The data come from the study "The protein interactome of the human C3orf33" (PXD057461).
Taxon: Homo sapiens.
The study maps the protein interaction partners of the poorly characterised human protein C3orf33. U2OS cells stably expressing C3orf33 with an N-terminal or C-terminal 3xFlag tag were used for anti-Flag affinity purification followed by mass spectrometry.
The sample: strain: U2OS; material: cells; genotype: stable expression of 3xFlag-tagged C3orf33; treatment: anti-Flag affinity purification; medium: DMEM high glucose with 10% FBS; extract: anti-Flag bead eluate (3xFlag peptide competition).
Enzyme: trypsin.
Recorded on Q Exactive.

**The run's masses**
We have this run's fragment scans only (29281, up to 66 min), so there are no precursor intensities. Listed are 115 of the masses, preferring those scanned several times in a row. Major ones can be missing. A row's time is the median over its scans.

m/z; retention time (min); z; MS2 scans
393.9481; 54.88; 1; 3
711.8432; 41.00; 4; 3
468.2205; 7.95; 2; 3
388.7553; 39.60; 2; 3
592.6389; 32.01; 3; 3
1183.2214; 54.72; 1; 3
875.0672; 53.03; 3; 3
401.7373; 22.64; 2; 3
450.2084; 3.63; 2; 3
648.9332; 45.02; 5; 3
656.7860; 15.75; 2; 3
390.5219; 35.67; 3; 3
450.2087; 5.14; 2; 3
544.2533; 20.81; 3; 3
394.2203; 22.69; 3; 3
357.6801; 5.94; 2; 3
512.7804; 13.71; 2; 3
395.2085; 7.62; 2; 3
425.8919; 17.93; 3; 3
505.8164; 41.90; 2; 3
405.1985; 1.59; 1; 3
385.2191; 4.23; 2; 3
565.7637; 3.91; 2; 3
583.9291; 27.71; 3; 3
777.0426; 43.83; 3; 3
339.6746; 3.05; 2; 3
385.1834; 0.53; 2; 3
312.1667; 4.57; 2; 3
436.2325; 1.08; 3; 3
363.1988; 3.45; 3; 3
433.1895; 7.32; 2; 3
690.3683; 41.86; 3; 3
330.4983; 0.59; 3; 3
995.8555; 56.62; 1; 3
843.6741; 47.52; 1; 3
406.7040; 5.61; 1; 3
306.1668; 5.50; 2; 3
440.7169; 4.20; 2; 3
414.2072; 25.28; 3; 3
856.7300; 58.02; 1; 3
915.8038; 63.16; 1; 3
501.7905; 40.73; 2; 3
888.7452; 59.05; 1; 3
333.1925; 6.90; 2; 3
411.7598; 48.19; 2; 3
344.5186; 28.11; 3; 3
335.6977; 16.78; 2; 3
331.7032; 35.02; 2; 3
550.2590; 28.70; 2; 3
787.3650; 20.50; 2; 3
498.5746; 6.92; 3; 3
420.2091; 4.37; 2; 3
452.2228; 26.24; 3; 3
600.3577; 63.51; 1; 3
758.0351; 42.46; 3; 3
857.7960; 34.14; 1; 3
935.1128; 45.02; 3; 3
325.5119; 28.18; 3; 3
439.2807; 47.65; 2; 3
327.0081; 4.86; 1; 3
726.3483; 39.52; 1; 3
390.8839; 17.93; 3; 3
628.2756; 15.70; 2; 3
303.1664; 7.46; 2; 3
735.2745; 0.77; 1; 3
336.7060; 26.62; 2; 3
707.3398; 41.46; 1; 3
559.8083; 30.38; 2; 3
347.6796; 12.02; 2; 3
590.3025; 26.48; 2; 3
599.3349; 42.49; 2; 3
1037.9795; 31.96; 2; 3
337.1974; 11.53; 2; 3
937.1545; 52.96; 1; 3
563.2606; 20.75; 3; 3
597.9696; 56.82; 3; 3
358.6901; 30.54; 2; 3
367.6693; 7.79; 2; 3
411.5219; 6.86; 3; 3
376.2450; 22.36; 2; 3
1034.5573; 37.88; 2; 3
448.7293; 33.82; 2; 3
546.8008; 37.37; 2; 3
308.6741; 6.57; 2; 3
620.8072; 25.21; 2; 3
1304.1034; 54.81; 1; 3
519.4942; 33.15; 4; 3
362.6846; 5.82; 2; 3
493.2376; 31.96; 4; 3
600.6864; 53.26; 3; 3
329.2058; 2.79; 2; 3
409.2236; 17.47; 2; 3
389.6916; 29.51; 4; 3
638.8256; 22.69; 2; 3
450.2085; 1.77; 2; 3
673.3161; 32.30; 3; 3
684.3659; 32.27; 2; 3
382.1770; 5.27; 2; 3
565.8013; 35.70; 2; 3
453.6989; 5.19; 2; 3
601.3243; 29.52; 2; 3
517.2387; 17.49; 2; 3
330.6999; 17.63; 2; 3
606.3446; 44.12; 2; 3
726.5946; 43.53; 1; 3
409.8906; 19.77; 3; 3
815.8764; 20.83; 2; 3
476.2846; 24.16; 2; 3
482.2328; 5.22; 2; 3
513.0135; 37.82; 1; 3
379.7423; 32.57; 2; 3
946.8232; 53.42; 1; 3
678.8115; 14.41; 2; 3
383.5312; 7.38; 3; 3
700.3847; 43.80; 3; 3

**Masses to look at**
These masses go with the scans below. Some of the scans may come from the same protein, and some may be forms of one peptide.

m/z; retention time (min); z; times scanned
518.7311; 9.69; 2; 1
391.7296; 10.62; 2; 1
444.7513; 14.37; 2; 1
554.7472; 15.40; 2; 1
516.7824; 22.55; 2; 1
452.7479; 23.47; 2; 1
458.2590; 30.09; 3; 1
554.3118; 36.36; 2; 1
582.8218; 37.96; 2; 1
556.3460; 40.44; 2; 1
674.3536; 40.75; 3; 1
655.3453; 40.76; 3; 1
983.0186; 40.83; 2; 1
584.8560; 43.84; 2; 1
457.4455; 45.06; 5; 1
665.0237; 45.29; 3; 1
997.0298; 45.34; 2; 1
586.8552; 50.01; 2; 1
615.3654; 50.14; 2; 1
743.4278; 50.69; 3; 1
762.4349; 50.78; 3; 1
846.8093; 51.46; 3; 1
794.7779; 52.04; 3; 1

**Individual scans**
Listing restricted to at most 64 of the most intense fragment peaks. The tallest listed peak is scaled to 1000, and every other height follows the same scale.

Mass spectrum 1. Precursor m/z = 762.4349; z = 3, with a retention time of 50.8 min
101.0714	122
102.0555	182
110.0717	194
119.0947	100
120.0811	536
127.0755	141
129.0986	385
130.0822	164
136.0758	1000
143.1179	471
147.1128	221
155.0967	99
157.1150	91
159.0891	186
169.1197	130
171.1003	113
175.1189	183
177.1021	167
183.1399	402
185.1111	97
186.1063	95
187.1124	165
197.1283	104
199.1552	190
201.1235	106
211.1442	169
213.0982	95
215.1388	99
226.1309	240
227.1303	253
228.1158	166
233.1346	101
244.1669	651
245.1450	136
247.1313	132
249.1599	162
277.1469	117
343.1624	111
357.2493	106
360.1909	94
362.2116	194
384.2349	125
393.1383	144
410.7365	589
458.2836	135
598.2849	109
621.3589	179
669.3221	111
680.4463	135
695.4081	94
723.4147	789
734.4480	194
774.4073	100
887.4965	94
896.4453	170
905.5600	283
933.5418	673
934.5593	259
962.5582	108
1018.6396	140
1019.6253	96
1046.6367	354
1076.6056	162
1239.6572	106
Peak assignments:
y1 +K: 147.1128
y2 +P: 244.1669
y3 +L: 357.2493
y5 +YT: 621.3589
y6 +L: 734.4480
y8 +DI: 962.5582
y9 +N: 1076.6056
y10 +Y: 1239.6572
b3 +(+57.02)-LGR: 384.2349
b6 +PLE: 723.4147
b6++: 362.2116
b7++ +P: 410.7365
b8 +I: 933.5418
b9 +L: 1046.6367
a1: 143.1179
a8: 905.5600
a9: 1018.6396
int(TL-H2O): 197.1283
int(PL): 211.1442
int(TL): 215.1388
int(NDI): 343.1624
int(YND): 393.1383
imm(E): 102.0555
imm(Y): 136.0758
Best match: (+57.02)-LGRPLEPILYNDILYTLPK, 70%

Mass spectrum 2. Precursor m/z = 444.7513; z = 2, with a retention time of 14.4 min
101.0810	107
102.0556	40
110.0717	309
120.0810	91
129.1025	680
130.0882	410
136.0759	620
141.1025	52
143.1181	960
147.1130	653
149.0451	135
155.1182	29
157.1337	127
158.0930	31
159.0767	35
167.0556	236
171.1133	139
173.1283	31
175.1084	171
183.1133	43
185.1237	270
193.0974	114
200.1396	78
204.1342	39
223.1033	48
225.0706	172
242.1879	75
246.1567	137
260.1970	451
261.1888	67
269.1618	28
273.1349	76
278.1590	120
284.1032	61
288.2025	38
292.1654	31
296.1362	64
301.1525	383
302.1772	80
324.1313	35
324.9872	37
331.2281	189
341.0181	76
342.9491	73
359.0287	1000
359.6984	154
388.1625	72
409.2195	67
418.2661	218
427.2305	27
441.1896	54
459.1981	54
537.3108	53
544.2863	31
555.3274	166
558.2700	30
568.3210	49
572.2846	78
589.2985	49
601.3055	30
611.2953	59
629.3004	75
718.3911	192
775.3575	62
Peak assignments:
y1 +K: 147.1130
y2 +L: 260.1970
y4 +SA: 418.2661
y5 +H: 555.3274
y6 +Y: 718.3911
y6++: 359.6984
b2 +GI: 171.1133
b5 +YHS: 558.2700
b6 +A: 629.3004
y1-H2O: 129.1025
y1-NH3: 130.0882
y2-H2O: 242.1879
y5-H2O: 537.3108
y5-H2O++: 269.1618
b6-H2O: 611.2953
a2: 143.1181
int(SA): 159.0767
int(HSA): 296.1362
int(YHS): 388.1625
int(HSAL): 409.2195
int(YHSA): 459.1981
imm(H): 110.0717
imm(Y): 136.0759
Best match: GIYHSALK, 99%

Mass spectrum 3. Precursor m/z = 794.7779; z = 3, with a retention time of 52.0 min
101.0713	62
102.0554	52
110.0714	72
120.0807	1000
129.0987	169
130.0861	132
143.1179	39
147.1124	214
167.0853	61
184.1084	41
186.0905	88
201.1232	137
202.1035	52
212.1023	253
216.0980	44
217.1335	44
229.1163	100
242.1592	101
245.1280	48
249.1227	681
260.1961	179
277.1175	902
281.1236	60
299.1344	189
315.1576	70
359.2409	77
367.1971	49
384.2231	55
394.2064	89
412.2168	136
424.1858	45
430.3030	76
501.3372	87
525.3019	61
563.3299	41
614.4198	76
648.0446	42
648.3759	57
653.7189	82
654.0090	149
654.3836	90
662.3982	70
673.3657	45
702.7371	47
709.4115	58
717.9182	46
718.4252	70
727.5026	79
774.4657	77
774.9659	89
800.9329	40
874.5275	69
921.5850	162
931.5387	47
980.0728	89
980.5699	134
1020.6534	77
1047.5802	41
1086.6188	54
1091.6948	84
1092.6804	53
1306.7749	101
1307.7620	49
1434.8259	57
Peak assignments:
y1 +K: 147.1124
y2 +L: 260.1961
y4 +AV: 430.3030
y5 +A: 501.3372
y6 +I: 614.4198
y7 +L: 727.5026
y9 +GH: 921.5850
y10 +V: 1020.6534
y11 +A: 1091.6948
y13 +SQ: 1306.7749
y14 +Q: 1434.8259
y14++: 717.9182
y15++ +I: 774.4657
y17++ +SL: 874.5275
y18++ +N: 931.5387
y19++ +P: 980.0728
y19+++: 653.7189
y20+++ +F: 702.7371
b2 +FE: 277.1175
b3 +F: 424.1858
y1-NH3: 130.0861
y14-NH3++: 709.4115
a2: 249.1227
int(PN-CO): 184.1084
int(SL): 201.1232
int(PN): 212.1023
int(QS): 216.0980
int(FP-CO): 217.1335
int(FP): 245.1280
int(PNS-H2O): 281.1236
int(PNS): 299.1344
int(PNSL): 412.2168
int(PNSLI): 525.3019
imm(Q): 101.0713
imm(E): 102.0554
imm(H): 110.0714
imm(F): 120.0807
y14++ iso1: 718.4252
y15++ iso1: 774.9659
y19++ iso1: 980.5699
Best match: FEFPNSLIQSQAVGHLIAAVLK, 99%

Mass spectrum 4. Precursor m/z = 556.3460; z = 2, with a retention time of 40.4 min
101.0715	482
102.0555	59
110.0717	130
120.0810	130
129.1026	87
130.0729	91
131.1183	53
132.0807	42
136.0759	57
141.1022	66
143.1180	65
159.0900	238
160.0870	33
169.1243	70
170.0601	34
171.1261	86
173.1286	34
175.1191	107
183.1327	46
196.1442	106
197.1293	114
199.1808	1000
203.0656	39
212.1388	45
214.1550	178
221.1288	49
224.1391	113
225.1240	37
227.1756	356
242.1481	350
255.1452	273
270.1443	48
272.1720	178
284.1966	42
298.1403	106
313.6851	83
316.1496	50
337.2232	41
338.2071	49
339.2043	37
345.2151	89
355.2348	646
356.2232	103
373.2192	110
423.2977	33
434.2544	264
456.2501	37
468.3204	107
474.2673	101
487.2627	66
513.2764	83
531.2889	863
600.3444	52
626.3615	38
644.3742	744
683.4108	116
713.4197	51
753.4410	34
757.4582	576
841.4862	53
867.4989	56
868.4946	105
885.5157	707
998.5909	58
Peak assignments:
y1 +R: 175.1191
y2 +P: 272.1720
y3 +T: 373.2192
y4 +T: 474.2673
y5 +G: 531.2889
y6 +L: 644.3742
y7 +L: 757.4582
y8 +Q: 885.5157
y9 +I: 998.5909
b2 +II: 227.1756
b3 +Q: 355.2348
b4 +L: 468.3204
y2-NH3: 255.1452
y5-H2O: 513.2764
y6-H2O: 626.3615
y6-H2O++: 313.6851
y8-H2O: 867.4989
y8-NH3: 868.4946
y8-H2O++: 434.2544
b3-H2O: 337.2232
b3-NH3: 338.2071
a2: 199.1808
int(IQ-CO): 214.1550
int(IQ): 242.1481
int(LLG): 284.1966
imm(Q): 101.0715
Best match: IIQLLGTTPR, 99%

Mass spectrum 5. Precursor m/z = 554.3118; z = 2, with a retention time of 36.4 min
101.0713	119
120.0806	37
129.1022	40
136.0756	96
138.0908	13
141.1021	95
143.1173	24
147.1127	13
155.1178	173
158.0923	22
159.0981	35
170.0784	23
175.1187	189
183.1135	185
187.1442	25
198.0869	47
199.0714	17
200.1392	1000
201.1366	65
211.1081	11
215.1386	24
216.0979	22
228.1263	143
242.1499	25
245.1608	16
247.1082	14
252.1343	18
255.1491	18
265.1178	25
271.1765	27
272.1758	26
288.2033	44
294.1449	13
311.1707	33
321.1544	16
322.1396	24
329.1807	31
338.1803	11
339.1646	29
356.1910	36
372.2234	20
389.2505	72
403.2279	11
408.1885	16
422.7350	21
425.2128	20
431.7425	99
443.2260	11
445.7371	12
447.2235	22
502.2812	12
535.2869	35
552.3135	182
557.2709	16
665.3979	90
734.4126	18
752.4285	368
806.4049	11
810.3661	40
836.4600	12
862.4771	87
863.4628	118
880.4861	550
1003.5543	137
Peak assignments:
y1 +R: 175.1187
y2 +I: 288.2033
y3 +T: 389.2505
y4 +Y: 552.3135
y5 +I: 665.3979
y6 +S: 752.4285
y7 +Q: 880.4861
b3 +NIQ: 356.1910
b4 +S: 443.2260
y1-NH3: 158.0923
y2-NH3: 271.1765
y3-NH3: 372.2234
y4-NH3: 535.2869
y6-H2O: 734.4126
y7-H2O: 862.4771
y7-NH3: 863.4628
y7-H2O++: 431.7425
b2-NH3: 211.1081
b3-H2O: 338.1803
b3-NH3: 339.1646
b4-H2O: 425.2128
a2: 200.1392
int(TI-CO): 187.1442
int(QS-H2O): 198.0869
int(TI): 215.1386
int(QS): 216.0979
int(IQ): 242.1499
int(YT-H2O): 247.1082
int(YT): 265.1178
int(IQS-H2O): 311.1707
int(IQS): 329.1807
imm(Q): 101.0713
imm(Y): 136.0756
Best match: NIQSIYTIR, 99%

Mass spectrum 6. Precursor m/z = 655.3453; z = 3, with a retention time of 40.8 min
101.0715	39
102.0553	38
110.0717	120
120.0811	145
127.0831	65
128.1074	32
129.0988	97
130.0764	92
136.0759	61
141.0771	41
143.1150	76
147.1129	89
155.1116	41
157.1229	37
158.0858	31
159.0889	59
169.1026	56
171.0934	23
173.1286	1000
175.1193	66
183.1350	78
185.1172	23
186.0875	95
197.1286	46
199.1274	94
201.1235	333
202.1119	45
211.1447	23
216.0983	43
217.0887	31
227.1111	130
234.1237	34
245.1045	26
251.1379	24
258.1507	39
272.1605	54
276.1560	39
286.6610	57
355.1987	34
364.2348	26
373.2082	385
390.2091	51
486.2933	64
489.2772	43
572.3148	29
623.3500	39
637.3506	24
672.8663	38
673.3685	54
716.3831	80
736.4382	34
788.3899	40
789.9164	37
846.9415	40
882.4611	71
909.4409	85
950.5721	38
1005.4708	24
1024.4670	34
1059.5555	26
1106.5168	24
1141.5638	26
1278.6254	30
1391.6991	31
Peak assignments:
y1 +K: 147.1129
y2 +E: 276.1560
y3 +P: 373.2082
y4 +L: 486.2933
y5 +H: 623.3500
y6 +L: 736.4382
y8 +TI: 950.5721
y11++ +GEH: 637.3506
y12++ +A: 672.8663
y13++ +S: 716.3831
y14++ +F: 789.9164
y15++ +N: 846.9415
y16++ +A: 882.4611
b2 +SL: 201.1235
b3 +A: 272.1605
y3-H2O: 355.1987
a2: 173.1286
int(AN): 186.0875
int(LP): 211.1447
int(SAG): 216.0983
int(ILH): 364.2348
imm(E): 102.0553
imm(H): 110.0717
imm(F): 120.0811
y12++ iso1: 673.3685
Best match: SLANFSAGEHTILHLPEK, 99%

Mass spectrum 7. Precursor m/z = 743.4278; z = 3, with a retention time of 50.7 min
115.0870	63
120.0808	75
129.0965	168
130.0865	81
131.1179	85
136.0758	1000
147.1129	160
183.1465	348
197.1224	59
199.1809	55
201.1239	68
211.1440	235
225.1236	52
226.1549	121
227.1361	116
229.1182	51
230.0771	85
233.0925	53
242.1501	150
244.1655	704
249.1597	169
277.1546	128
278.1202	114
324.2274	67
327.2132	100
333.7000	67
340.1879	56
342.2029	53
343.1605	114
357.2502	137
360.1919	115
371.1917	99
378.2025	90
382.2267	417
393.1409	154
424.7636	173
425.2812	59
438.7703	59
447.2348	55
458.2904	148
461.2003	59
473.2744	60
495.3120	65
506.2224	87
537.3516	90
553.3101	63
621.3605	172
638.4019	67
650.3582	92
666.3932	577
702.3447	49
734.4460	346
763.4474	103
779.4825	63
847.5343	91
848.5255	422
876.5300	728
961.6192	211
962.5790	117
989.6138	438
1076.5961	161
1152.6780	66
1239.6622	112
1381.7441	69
Peak assignments:
y1 +K: 147.1129
y2 +P: 244.1655
y3 +L: 357.2502
y5 +YT: 621.3605
y6 +L: 734.4460
y7 +I: 847.5343
y9 +ND: 1076.5961
y10 +Y: 1239.6622
b3 +LGR: 327.2132
b5 +PL: 537.3516
b6 +E: 666.3932
b6++: 333.7000
b7 +P: 763.4474
b7++: 382.2267
b8 +I: 876.5300
b8++: 438.7703
b9 +L: 989.6138
b9++: 495.3120
b10 +Y: 1152.6780
b12 +ND: 1381.7441
y1-NH3: 130.0865
y2-H2O: 226.1549
y2-NH3: 227.1361
a6: 638.4019
a9: 961.6192
int(DI-CO): 201.1239
int(PL): 211.1440
int(DI): 229.1182
int(ND): 230.0771
int(LY-CO): 249.1597
int(LY): 277.1546
int(PIL): 324.2274
int(PLE): 340.1879
int(DIL): 342.2029
int(NDI): 343.1605
int(LYT-H2O): 360.1919
int(LYT): 378.2025
int(YND): 393.1409
int(LYND): 506.2224
imm(Y): 136.0758
Best match: LGRPLEPILYNDILYTLPK, 99%

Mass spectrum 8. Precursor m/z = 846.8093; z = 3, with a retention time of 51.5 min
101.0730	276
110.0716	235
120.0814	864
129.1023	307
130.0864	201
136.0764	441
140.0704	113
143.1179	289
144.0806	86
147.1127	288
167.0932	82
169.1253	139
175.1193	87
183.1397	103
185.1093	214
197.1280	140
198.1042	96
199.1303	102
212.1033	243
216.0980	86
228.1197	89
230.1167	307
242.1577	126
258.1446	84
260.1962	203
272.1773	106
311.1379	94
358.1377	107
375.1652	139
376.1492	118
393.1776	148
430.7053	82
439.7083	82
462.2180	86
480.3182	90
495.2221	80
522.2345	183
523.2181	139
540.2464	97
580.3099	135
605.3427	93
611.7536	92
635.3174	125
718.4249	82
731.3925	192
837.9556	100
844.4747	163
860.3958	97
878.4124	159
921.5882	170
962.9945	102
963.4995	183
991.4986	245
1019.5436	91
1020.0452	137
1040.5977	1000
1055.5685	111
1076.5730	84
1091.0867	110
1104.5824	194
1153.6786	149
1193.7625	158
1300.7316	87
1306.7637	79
Against scan 3, this peptide measures about 156.09 Da heavier. Shared peaks include that scan's y1, y2, y9 and y13.
Peak assignments:
y1 +K: 147.1127
y2 +L: 260.1962
y9: 921.5882
y13: 1306.7637
b7: 878.4124
b7++: 439.7083
b8 +L: 991.4986
b9 +I: 1104.5824
b17++: 962.9945
b18++ +I: 1019.5436
y1-H2O: 129.1023
y1-NH3: 130.0864
b2-NH3++: 144.0806
b7-H2O: 860.3958
b7-H2O++: 430.7053
a8: 963.4995
imm(H): 110.0716
imm(F): 120.0814
b18++ iso1: 1020.0452
Best match: RFEFPNSLIQSQAVGHLIAAVLK, 90%

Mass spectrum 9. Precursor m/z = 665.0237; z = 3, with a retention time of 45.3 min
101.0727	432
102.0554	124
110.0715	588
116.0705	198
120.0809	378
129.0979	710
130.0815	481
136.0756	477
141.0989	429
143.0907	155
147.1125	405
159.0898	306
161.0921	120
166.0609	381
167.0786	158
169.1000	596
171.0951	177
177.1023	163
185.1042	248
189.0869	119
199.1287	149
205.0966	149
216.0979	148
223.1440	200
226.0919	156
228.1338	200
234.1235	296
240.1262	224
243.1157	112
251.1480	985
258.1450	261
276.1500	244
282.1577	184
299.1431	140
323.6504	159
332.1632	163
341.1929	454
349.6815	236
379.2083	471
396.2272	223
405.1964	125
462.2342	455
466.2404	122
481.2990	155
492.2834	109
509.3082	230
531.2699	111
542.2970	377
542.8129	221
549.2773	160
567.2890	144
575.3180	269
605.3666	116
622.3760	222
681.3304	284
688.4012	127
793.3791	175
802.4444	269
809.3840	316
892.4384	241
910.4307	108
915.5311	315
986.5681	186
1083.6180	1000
Peak assignments:
y1 +K: 147.1125
y3 +WE: 462.2342
y4 +L: 575.3180
y5 +L: 688.4012
y6 +N: 802.4444
y7 +L: 915.5311
y8 +A: 986.5681
y9 +P: 1083.6180
b2 +IH: 251.1480
b3 +Q: 379.2083
b4 +S: 466.2404
b5 +T: 567.2890
b6 +N: 681.3304
b7 +Q: 809.3840
b7++: 405.1964
b8 +T: 910.4307
y2-H2O: 258.1450
b5-H2O: 549.2773
b6-H2O++: 332.1632
int(ST-CO): 161.0921
int(ST): 189.0869
int(QS): 216.0979
int(LN): 228.1338
int(PALNL): 509.3082
int(LLWE): 542.2970
imm(E): 102.0554
imm(H): 110.0715
imm(W): 159.0898
Best match: IHQSTNQTPALNLLWEK, 99%

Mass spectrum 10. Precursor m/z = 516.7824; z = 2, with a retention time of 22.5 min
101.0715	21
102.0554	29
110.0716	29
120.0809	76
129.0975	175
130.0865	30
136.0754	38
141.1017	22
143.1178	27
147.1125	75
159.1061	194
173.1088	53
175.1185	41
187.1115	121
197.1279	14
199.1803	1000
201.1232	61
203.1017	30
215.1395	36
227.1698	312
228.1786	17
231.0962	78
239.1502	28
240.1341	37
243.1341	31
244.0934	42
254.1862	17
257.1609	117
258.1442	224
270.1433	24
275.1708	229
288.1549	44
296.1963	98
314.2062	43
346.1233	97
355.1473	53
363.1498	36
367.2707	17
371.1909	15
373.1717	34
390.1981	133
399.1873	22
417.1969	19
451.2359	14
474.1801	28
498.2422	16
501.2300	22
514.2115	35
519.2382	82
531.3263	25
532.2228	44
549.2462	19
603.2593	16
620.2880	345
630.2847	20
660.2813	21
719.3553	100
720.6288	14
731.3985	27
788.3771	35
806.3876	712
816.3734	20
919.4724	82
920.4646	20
Peak assignments:
y1 +K: 147.1125
y2 +Q: 275.1708
y3 +D: 390.1981
y4 +E: 519.2382
y5 +T: 620.2880
y6 +V: 719.3553
y7 +S: 806.3876
y8 +L: 919.4724
b3 +LLS: 314.2062
y1-NH3: 130.0865
y2-H2O: 257.1609
y2-NH3: 258.1442
y3-NH3: 373.1717
y4-H2O: 501.2300
y5-NH3: 603.2593
y7-H2O: 788.3771
y8-H2O++: 451.2359
b3-H2O: 296.1963
a2: 199.1803
int(LS): 201.1232
int(TE-CO): 203.1017
int(TE): 231.0962
int(DQ): 244.0934
int(SVT-H2O): 270.1433
int(SVT): 288.1549
int(TED): 346.1233
int(SVTE): 417.1969
int(TEDQ): 474.1801
imm(Q): 101.0715
imm(E): 102.0554
Best match: LLSVTEDQK, 99%

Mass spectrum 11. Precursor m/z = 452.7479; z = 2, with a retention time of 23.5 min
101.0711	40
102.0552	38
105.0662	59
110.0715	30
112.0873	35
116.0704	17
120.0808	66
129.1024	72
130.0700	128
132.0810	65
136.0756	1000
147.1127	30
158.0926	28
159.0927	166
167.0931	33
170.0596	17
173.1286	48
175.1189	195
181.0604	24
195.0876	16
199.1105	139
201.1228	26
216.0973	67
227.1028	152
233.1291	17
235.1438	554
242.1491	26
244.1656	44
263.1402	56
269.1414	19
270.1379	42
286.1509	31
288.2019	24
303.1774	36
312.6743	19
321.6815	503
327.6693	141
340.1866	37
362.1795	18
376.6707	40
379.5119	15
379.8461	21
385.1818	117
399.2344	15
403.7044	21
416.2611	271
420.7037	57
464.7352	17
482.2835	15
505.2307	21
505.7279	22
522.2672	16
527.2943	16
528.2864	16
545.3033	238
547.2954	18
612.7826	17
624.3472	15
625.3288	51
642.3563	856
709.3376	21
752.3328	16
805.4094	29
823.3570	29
Peak assignments:
y1 +R: 175.1189
y2 +Q: 303.1774
y3 +L: 416.2611
y4 +E: 545.3033
y5 +P: 642.3563
y5++: 321.6815
b2 +VY: 263.1402
y1-NH3: 158.0926
y2-NH3: 286.1509
y3-NH3: 399.2344
y4-H2O: 527.2943
y5-H2O: 624.3472
y5-NH3: 625.3288
y5-H2O++: 312.6743
a2: 235.1438
int(PE): 227.1028
int(LQ): 242.1491
int(PEL): 340.1866
imm(Q): 101.0711
imm(E): 102.0552
imm(R-NH3): 112.0873
imm(Y): 136.0756
Best match: VYPELQR, 99%

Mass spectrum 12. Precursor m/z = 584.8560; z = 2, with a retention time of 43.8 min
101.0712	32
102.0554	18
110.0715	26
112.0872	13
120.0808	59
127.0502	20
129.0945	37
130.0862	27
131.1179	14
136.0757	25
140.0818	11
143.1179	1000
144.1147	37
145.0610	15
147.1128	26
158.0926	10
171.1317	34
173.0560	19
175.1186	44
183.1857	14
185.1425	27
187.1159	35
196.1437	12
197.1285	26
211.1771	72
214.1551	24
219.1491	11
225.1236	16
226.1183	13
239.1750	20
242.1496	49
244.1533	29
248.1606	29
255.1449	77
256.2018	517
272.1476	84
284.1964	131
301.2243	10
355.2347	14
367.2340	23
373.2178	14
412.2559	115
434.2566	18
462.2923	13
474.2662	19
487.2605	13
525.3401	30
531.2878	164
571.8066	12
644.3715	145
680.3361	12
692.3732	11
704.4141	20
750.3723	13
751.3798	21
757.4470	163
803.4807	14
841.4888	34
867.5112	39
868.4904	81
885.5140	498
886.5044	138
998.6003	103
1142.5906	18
Compared with scan 4, this peptide measures about 57.02 Da heavier. Shared peaks include scan 4's y1, y3, y4, y5, y6, y8 and y9. Shifted by that mass: scan 4's b2 to 284.1964, b3 to 412.2559, b4 to 525.3401.
Peak assignments:
y1 +R: 175.1186
y3 +TP: 373.2178
y4 +T: 474.2662
y5 +G: 531.2878
y6 +L: 644.3715
y8 +QL: 885.5140
y9 +I: 998.6003
b2 +(+57.02)-II: 284.1964
b3 +Q: 412.2559
b4 +L: 525.3401
y1-NH3: 158.0926
y2-NH3: 255.1449
y8-H2O: 867.5112
y8-NH3: 868.4904
y8-H2O++: 434.2566
a1: 143.1179
a2: 256.2018
int(IQ-CO): 214.1551
int(IQ): 242.1496
int(IQL): 355.2347
imm(Q): 101.0712
imm(R-NH3): 112.0872
Best match: (+57.02)-IIQLLGTTPR, 80%

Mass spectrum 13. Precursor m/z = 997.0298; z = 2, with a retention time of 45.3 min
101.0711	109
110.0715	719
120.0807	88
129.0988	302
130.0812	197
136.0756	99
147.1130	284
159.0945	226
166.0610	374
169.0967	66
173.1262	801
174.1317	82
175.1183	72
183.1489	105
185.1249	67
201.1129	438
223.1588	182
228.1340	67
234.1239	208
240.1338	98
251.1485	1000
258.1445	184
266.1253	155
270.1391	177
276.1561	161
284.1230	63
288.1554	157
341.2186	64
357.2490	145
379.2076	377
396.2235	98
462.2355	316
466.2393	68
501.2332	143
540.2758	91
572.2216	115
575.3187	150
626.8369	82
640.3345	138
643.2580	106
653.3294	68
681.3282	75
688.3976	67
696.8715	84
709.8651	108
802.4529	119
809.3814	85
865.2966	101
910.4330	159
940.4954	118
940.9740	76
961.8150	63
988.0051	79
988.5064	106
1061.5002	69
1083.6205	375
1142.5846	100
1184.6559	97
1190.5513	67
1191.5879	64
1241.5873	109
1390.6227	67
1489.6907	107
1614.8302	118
Same neutral mass as scan 9, at another charge and at about the same time. Recurring here: that scan's b7, b8, y1, y3, y4, y5, y6 and y9.
Peak assignments:
y1 +K: 147.1130
y2 +E: 276.1561
y3 +W: 462.2355
y4 +L: 575.3187
y5 +L: 688.3976
y6 +N: 802.4529
y9 +PAL: 1083.6205
y10 +T: 1184.6559
y14: 1614.8302
y16++ +HQ: 940.4954
b2 +IH: 251.1485
b3 +Q: 379.2076
b4 +S: 466.2393
b6 +TN: 681.3282
b7 +Q: 809.3814
b8 +T: 910.4330
b11 +PAL: 1191.5879
b12++ +N: 653.3294
b13++ +L: 709.8651
y2-H2O: 258.1445
b10-NH3: 1061.5002
a2: 223.1588
parent-H2O++: 988.0051
parent-NH3++: 988.5064
int(PA): 169.0967
int(LN): 228.1340
int(HQ): 266.1253
int(LNL): 341.2186
int(PALN): 396.2235
imm(Q): 101.0711
imm(H): 110.0715
imm(W): 159.0945
Best match: IHQSTNQTPALNLLWEK, 99%

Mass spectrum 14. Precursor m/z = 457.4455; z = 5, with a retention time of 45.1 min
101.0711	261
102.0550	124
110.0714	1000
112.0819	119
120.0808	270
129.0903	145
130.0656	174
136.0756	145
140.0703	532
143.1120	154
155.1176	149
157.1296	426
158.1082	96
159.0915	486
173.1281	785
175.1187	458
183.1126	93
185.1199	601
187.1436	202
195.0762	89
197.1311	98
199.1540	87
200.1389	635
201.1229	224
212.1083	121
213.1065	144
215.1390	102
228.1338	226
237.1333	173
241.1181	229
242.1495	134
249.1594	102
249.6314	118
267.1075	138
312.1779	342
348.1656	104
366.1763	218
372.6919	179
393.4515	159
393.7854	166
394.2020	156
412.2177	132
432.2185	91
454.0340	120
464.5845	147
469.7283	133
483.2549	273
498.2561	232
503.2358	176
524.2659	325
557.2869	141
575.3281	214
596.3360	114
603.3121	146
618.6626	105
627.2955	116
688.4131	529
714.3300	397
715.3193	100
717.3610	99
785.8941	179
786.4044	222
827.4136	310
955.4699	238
Peak assignments:
y1 +R: 175.1187
y2 +H: 312.1779
y3 +W: 498.2561
y3++: 249.6314
y4 +E: 627.2955
y5 +S: 714.3300
y6 +L: 827.4136
y7 +Q: 955.4699
y9++ +HI: 603.3121
y11++ +EV: 717.3610
y12++ +H: 785.8941
y12+++: 524.2659
y13+++ +V: 557.2869
y15+++ +AL: 618.6626
y3-NH3++: 241.1181
y7-NH3++: 469.7283
b4-H2O: 412.2177
b5-H2O: 483.2549
b6-H2O: 596.3360
a1: 101.0711
parent-NH3^5: 454.0340
int(SL-CO): 173.1281
int(SL-H2O): 183.1126
int(SL): 201.1229
int(VH): 237.1333
int(IQ): 242.1495
int(HE): 267.1075
int(VHE-H2O): 348.1656
int(VHE): 366.1763
int(HEVH): 503.2358
imm(E): 102.0550
imm(H): 110.0714
imm(W): 159.0915
Best match: QTSLALVHEVHIQLSEWHR, 99%

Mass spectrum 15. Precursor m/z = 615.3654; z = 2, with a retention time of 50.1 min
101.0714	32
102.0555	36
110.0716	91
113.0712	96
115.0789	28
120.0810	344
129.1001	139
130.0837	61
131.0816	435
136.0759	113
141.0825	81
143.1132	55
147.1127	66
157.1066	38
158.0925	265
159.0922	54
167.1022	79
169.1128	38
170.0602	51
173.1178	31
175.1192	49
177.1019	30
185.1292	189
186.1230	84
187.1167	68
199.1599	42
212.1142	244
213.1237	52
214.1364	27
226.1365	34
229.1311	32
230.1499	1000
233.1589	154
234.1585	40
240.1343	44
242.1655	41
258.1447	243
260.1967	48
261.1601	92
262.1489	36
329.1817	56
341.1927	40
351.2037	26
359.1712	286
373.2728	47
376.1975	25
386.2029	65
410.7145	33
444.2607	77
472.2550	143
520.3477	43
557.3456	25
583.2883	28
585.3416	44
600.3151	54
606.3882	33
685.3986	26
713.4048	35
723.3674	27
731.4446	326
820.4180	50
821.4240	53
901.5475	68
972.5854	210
Peak assignments:
y1 +K: 147.1127
y2 +L: 260.1967
y4 +FI: 520.3477
y6 +PN: 731.4446
y8 +GI: 901.5475
y9 +A: 972.5854
b2 +(+57.02)-TV: 258.1447
b3 +A: 329.1817
b4 +G: 386.2029
y1-NH3: 130.0837
b2-H2O: 240.1343
a1: 131.0816
a2: 230.1499
int(FI): 261.1601
int(PNF): 359.1712
int(IPNF): 472.2550
int(PNFIL): 585.3416
imm(F): 120.0810
Best match: (+57.02)-TVAGIPNFILK, 70%

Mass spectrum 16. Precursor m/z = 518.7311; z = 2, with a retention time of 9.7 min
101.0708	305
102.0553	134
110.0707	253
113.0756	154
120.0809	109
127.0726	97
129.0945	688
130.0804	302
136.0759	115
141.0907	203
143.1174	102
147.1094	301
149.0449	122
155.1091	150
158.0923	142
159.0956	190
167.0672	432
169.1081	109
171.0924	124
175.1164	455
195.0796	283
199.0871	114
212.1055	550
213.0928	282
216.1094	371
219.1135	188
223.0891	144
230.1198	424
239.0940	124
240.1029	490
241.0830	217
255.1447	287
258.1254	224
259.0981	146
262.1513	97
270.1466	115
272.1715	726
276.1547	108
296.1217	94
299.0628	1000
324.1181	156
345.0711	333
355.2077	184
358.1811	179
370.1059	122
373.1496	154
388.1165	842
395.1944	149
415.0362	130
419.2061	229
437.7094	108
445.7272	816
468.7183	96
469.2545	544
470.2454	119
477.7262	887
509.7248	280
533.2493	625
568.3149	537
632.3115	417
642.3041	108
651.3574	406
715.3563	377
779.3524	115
Peak assignments:
y1 +R: 175.1164
y2 +P: 272.1715
y3 +M(+15.99): 419.2061
y4 +N: 533.2493
y5 +V: 632.3115
y6 +M(+15.99): 779.3524
y1-NH3: 158.0923
y2-NH3: 255.1447
y3-CH4SO: 355.2077
y4-CH4SO: 469.2545
y5-CH4SO: 568.3149
y6-CH4SO: 715.3563
b2-NH3: 241.0830
b3-NH3: 388.1165
a1: 101.0708
parent-H2O++: 509.7248
imm(E): 102.0553
Best match: QEM(+15.99)VNM(+15.99)PR, 99%

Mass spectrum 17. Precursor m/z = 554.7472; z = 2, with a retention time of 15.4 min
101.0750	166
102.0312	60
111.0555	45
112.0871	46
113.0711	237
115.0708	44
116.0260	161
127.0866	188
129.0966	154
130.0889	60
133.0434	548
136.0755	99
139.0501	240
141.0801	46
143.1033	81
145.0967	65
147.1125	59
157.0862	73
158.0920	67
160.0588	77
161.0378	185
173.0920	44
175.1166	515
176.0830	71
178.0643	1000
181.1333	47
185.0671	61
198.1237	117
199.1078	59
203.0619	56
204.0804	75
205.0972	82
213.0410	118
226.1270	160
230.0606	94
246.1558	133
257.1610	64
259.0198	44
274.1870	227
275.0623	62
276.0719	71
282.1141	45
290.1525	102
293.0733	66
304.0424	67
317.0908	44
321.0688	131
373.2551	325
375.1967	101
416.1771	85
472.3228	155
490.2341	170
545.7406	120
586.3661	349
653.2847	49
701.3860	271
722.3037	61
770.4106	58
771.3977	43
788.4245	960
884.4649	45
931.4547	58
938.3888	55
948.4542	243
Peak assignments:
y1 +R: 175.1166
y2 +V: 274.1870
y3 +V: 373.2551
y4 +V: 472.3228
y5 +N: 586.3661
y6 +D: 701.3860
y7 +S: 788.4245
y8 +C(+57.02): 948.4542
b2 +C(+57.02)C(+57.02): 321.0688
y1-NH3: 158.0920
y2-NH3: 257.1610
y7-H2O: 770.4106
y7-NH3: 771.3977
a1: 133.0434
a2: 293.0733
parent-H2O++: 545.7406
int(SDNV): 416.1771
imm(R-NH3): 112.0871
Best match: C(+57.02)C(+57.02)SDNVVVR, 99%

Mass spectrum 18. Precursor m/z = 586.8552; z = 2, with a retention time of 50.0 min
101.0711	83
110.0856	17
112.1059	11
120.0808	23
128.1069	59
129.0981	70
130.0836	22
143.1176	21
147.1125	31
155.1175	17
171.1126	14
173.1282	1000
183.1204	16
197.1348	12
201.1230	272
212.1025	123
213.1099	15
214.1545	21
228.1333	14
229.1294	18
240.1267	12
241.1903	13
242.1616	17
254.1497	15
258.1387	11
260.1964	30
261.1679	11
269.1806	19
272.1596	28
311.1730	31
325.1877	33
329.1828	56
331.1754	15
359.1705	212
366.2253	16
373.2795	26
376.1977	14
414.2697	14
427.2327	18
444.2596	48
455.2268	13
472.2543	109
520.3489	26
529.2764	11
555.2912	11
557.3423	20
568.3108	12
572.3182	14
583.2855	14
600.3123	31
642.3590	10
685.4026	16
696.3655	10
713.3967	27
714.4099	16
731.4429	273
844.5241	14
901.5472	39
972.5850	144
Peak assignments:
y1 +K: 147.1125
y2 +L: 260.1964
y3 +I: 373.2795
y4 +F: 520.3489
y6 +PN: 731.4429
y6++: 366.2253
y7 +I: 844.5241
y8 +G: 901.5472
y9 +A: 972.5850
b2 +TV: 201.1230
b3 +A: 272.1596
b4 +G: 329.1828
y6-NH3: 714.4099
b3-H2O: 254.1497
b4-H2O: 311.1730
a2: 173.1282
int(VA-CO): 143.1176
int(VA): 171.1126
int(PN): 212.1025
int(VAG): 228.1333
int(IPN): 325.1877
int(PNF): 359.1705
int(IPNF): 472.2543
imm(F): 120.0808
Best match: TVAGIPNFILK, 99%

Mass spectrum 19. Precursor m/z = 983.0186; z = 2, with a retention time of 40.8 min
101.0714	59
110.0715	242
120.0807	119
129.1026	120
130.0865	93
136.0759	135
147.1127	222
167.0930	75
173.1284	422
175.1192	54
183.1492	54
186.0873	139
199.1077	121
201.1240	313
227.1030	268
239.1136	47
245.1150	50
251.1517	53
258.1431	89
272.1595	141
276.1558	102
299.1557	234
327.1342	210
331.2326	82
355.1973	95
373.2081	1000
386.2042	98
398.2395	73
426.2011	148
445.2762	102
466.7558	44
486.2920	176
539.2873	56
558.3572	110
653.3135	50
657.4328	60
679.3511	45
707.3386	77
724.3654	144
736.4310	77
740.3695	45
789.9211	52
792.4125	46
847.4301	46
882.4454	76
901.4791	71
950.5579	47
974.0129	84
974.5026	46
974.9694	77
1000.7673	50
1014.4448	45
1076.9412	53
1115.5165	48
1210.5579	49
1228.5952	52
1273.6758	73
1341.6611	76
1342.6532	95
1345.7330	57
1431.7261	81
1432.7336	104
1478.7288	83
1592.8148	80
Peak assignments:
y1 +K: 147.1127
y2 +E: 276.1558
y3 +P: 373.2081
y4 +L: 486.2920
y6 +LH: 736.4310
y8 +TI: 950.5579
y11 +GEH: 1273.6758
y14++ +FSA: 789.9211
y16++ +AN: 882.4454
b2 +SL: 201.1240
b3 +A: 272.1595
b4 +N: 386.2042
b10: 1014.4448
b11 +T: 1115.5165
b12 +I: 1228.5952
b13 +L: 1341.6611
b14 +H: 1478.7288
y1-H2O: 129.1026
y1-NH3: 130.0865
y2-H2O: 258.1431
y3-H2O: 355.1973
a2: 173.1284
parent-NH3++: 974.0129
int(AN): 186.0873
int(PE-CO): 199.1077
int(PE): 227.1030
int(HT): 239.1136
int(LH): 251.1517
imm(H): 110.0715
imm(F): 120.0807
b13 iso1: 1342.6532
Best match: SLANFSAGEHTILHLPEK with an M+1 precursor, 99%

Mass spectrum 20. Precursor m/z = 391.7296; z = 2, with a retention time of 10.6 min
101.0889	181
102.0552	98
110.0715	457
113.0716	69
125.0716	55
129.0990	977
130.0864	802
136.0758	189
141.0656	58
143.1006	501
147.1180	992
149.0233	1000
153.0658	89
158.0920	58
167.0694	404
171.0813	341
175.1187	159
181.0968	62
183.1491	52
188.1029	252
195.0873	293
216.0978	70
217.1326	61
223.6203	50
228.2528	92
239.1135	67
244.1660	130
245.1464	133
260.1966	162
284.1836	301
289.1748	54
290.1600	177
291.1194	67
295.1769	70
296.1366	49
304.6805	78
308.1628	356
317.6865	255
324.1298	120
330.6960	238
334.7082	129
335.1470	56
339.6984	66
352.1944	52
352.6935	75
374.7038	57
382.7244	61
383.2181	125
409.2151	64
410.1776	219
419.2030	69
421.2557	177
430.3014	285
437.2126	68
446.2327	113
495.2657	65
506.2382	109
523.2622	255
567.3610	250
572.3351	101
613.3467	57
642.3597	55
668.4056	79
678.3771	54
Peak assignments:
y2 +IK: 260.1966
y4 +GL: 430.3014
y5 +H: 567.3610
y5++: 284.1836
y6 +T: 668.4056
y6++: 334.7082
b2 +NT: 216.0978
b4 +HG: 410.1776
b5 +L: 523.2622
y1-NH3: 130.0864
b3-H2O: 335.1470
b5-NH3: 506.2382
a2: 188.1029
a5: 495.2657
parent-H2O++: 382.7244
parent-NH3++: 383.2181
int(THG): 296.1366
int(HGLI): 421.2557
imm(H): 110.0715
Best match: NTHGLIK, 98%

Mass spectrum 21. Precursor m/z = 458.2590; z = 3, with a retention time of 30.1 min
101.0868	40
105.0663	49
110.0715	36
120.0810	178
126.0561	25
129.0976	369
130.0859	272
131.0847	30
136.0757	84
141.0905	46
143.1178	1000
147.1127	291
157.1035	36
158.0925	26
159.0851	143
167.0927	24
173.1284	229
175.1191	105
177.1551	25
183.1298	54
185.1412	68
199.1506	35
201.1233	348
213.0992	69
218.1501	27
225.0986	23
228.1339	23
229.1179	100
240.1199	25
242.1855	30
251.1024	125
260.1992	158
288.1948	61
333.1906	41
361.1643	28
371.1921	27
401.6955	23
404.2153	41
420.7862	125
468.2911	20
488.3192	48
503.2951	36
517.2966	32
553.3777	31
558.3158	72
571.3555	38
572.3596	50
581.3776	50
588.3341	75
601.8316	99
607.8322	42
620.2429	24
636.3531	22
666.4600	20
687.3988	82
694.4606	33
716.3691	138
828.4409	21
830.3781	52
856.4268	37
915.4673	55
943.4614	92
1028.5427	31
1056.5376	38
Peak assignments:
y1 +K: 147.1127
y2 +L: 260.1992
y7++: 420.7862
y9++ +C(+57.02)D: 558.3158
y10++ +S: 601.8316
y1-NH3: 130.0859
y2-H2O: 242.1855
a1: 143.1178
int(TRPL): 468.2911
Best match: (+57.02)-LSC(+57.02)DTRPLILK, 75%

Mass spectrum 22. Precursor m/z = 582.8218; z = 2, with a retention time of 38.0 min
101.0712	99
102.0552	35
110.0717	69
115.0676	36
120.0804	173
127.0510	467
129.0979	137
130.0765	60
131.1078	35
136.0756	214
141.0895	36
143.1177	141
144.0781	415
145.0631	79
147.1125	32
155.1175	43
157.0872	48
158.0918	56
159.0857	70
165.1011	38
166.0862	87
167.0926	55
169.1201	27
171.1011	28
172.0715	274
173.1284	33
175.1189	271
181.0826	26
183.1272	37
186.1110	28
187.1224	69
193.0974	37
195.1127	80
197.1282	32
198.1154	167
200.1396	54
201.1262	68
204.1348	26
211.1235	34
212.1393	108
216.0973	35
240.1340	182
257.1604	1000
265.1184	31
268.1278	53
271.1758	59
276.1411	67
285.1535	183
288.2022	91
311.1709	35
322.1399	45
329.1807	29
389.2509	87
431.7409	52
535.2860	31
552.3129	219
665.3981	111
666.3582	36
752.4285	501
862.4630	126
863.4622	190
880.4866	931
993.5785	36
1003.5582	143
Against scan 5, the neutral mass is about 57.02 Da heavier. Recurring here: scan 5's y1, y2, y3, y4, y5, y6 and y7.
Peak assignments:
y1 +R: 175.1189
y2 +I: 288.2022
y3 +T: 389.2509
y4 +Y: 552.3129
y5 +I: 665.3981
y6 +S: 752.4285
y7 +Q: 880.4866
y8 +I: 993.5785
b1 +(+57.02)-N: 172.0715
b2 +I: 285.1535
y1-NH3: 158.0918
y2-NH3: 271.1758
y4-NH3: 535.2860
y7-NH3: 863.4622
y7-H2O++: 431.7409
b2-NH3: 268.1278
a1: 144.0781
a2: 257.1604
int(QS): 216.0973
int(YT): 265.1184
int(IQS-H2O): 311.1709
int(IQS): 329.1807
imm(Q): 101.0712
imm(Y): 136.0756
Best match: (+57.02)-NIQSIYTIR, 85%

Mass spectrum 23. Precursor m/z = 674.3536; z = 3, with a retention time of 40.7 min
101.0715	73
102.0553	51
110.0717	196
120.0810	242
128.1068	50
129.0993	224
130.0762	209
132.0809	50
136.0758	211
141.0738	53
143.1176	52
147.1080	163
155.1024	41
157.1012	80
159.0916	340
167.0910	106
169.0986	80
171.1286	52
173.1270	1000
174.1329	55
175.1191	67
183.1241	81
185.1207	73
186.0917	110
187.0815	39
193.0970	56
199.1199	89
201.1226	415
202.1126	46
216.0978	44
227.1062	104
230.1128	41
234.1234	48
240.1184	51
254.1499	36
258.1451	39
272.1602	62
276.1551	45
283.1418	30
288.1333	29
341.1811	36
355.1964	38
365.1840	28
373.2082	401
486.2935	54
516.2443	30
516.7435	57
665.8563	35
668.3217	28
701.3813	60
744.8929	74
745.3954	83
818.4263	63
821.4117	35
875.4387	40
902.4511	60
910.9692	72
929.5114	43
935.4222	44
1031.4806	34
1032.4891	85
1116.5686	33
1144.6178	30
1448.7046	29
Peak assignments:
y2 +EK: 276.1551
y3 +P: 373.2082
y4 +L: 486.2935
y11++: 665.8563
y12++ +A: 701.3813
y13++ +S: 744.8929
y14++ +F: 818.4263
y15++ +N: 875.4387
y16++ +A: 910.9692
b2 +SL: 201.1226
b3 +A: 272.1602
y2-H2O: 258.1451
y3-H2O: 355.1964
y16-NH3++: 902.4511
b3-H2O: 254.1499
b5-NH3: 516.2443
a2: 173.1270
int(SAG): 216.0978
imm(E): 102.0553
imm(H): 110.0717
imm(F): 120.0810
y13++ iso1: 745.3954
Best match: SLANFSAGEHTILH(+57.02)LPEK, 35% / SLANFSAGEH(+57.02)TILHLPEK, 30% / SLANFSAGE(+57.02)HTILHLPEK, 5%

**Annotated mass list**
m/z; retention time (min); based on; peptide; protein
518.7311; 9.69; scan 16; QEM(+15.99)VNM(+15.99)PR; FOCAD
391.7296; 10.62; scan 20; NTHGLIK; FOCAD
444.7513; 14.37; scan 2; GIYHSALK; FOCAD
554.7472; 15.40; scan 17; C(+57.02)C(+57.02)SDNVVVR; FOCAD
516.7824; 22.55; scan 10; LLSVTEDQK; FOCAD
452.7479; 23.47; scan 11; VYPELQR; FOCAD
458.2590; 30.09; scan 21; (+57.02)-LSC(+57.02)DTRPLILK (uncertain); FOCAD, if the peptide is right
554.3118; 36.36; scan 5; NIQSIYTIR; FOCAD
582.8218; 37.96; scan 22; (+57.02)-NIQSIYTIR; FOCAD
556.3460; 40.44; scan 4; IIQLLGTTPR; FOCAD
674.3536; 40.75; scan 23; SLANFSAGEHTILH(+57.02)LPEK (only a guess); FOCAD, if the peptide is right
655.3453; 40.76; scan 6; SLANFSAGEHTILHLPEK; FOCAD
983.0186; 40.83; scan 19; SLANFSAGEHTILHLPEK with an M+1 precursor; FOCAD
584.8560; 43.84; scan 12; (+57.02)-IIQLLGTTPR (uncertain); FOCAD, if the peptide is right
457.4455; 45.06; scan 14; QTSLALVHEVHIQLSEWHR; FOCAD
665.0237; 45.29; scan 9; IHQSTNQTPALNLLWEK; FOCAD
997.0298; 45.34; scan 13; IHQSTNQTPALNLLWEK; FOCAD
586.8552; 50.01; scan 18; TVAGIPNFILK; FOCAD
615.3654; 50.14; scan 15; (+57.02)-TVAGIPNFILK (uncertain); FOCAD, if the peptide is right
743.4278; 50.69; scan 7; LGRPLEPILYNDILYTLPK; FOCAD
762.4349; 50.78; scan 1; (+57.02)-LGRPLEPILYNDILYTLPK (uncertain); FOCAD, if the peptide is right
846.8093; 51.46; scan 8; RFEFPNSLIQSQAVGHLIAAVLK; FOCAD
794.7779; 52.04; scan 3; FEFPNSLIQSQAVGHLIAAVLK; FOCAD

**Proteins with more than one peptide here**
- Scans 2, 3, 4, 5, 6, 7, 8, 9, 10, 11, 13, 14, 16, 17, 18, 19, 20 and 22: 15 peptides of Focadhesin (FOCAD, Q5VW36). These scans cover residues 8-30, 38-63, 97-103, 123-131, 335-343, 497-515, 529-538, 557-563, 713-730, 784-799, 809-819 and 867-885 of its 1801 residues. Scans 1, 12, 15, 21 and 23 may belong here too.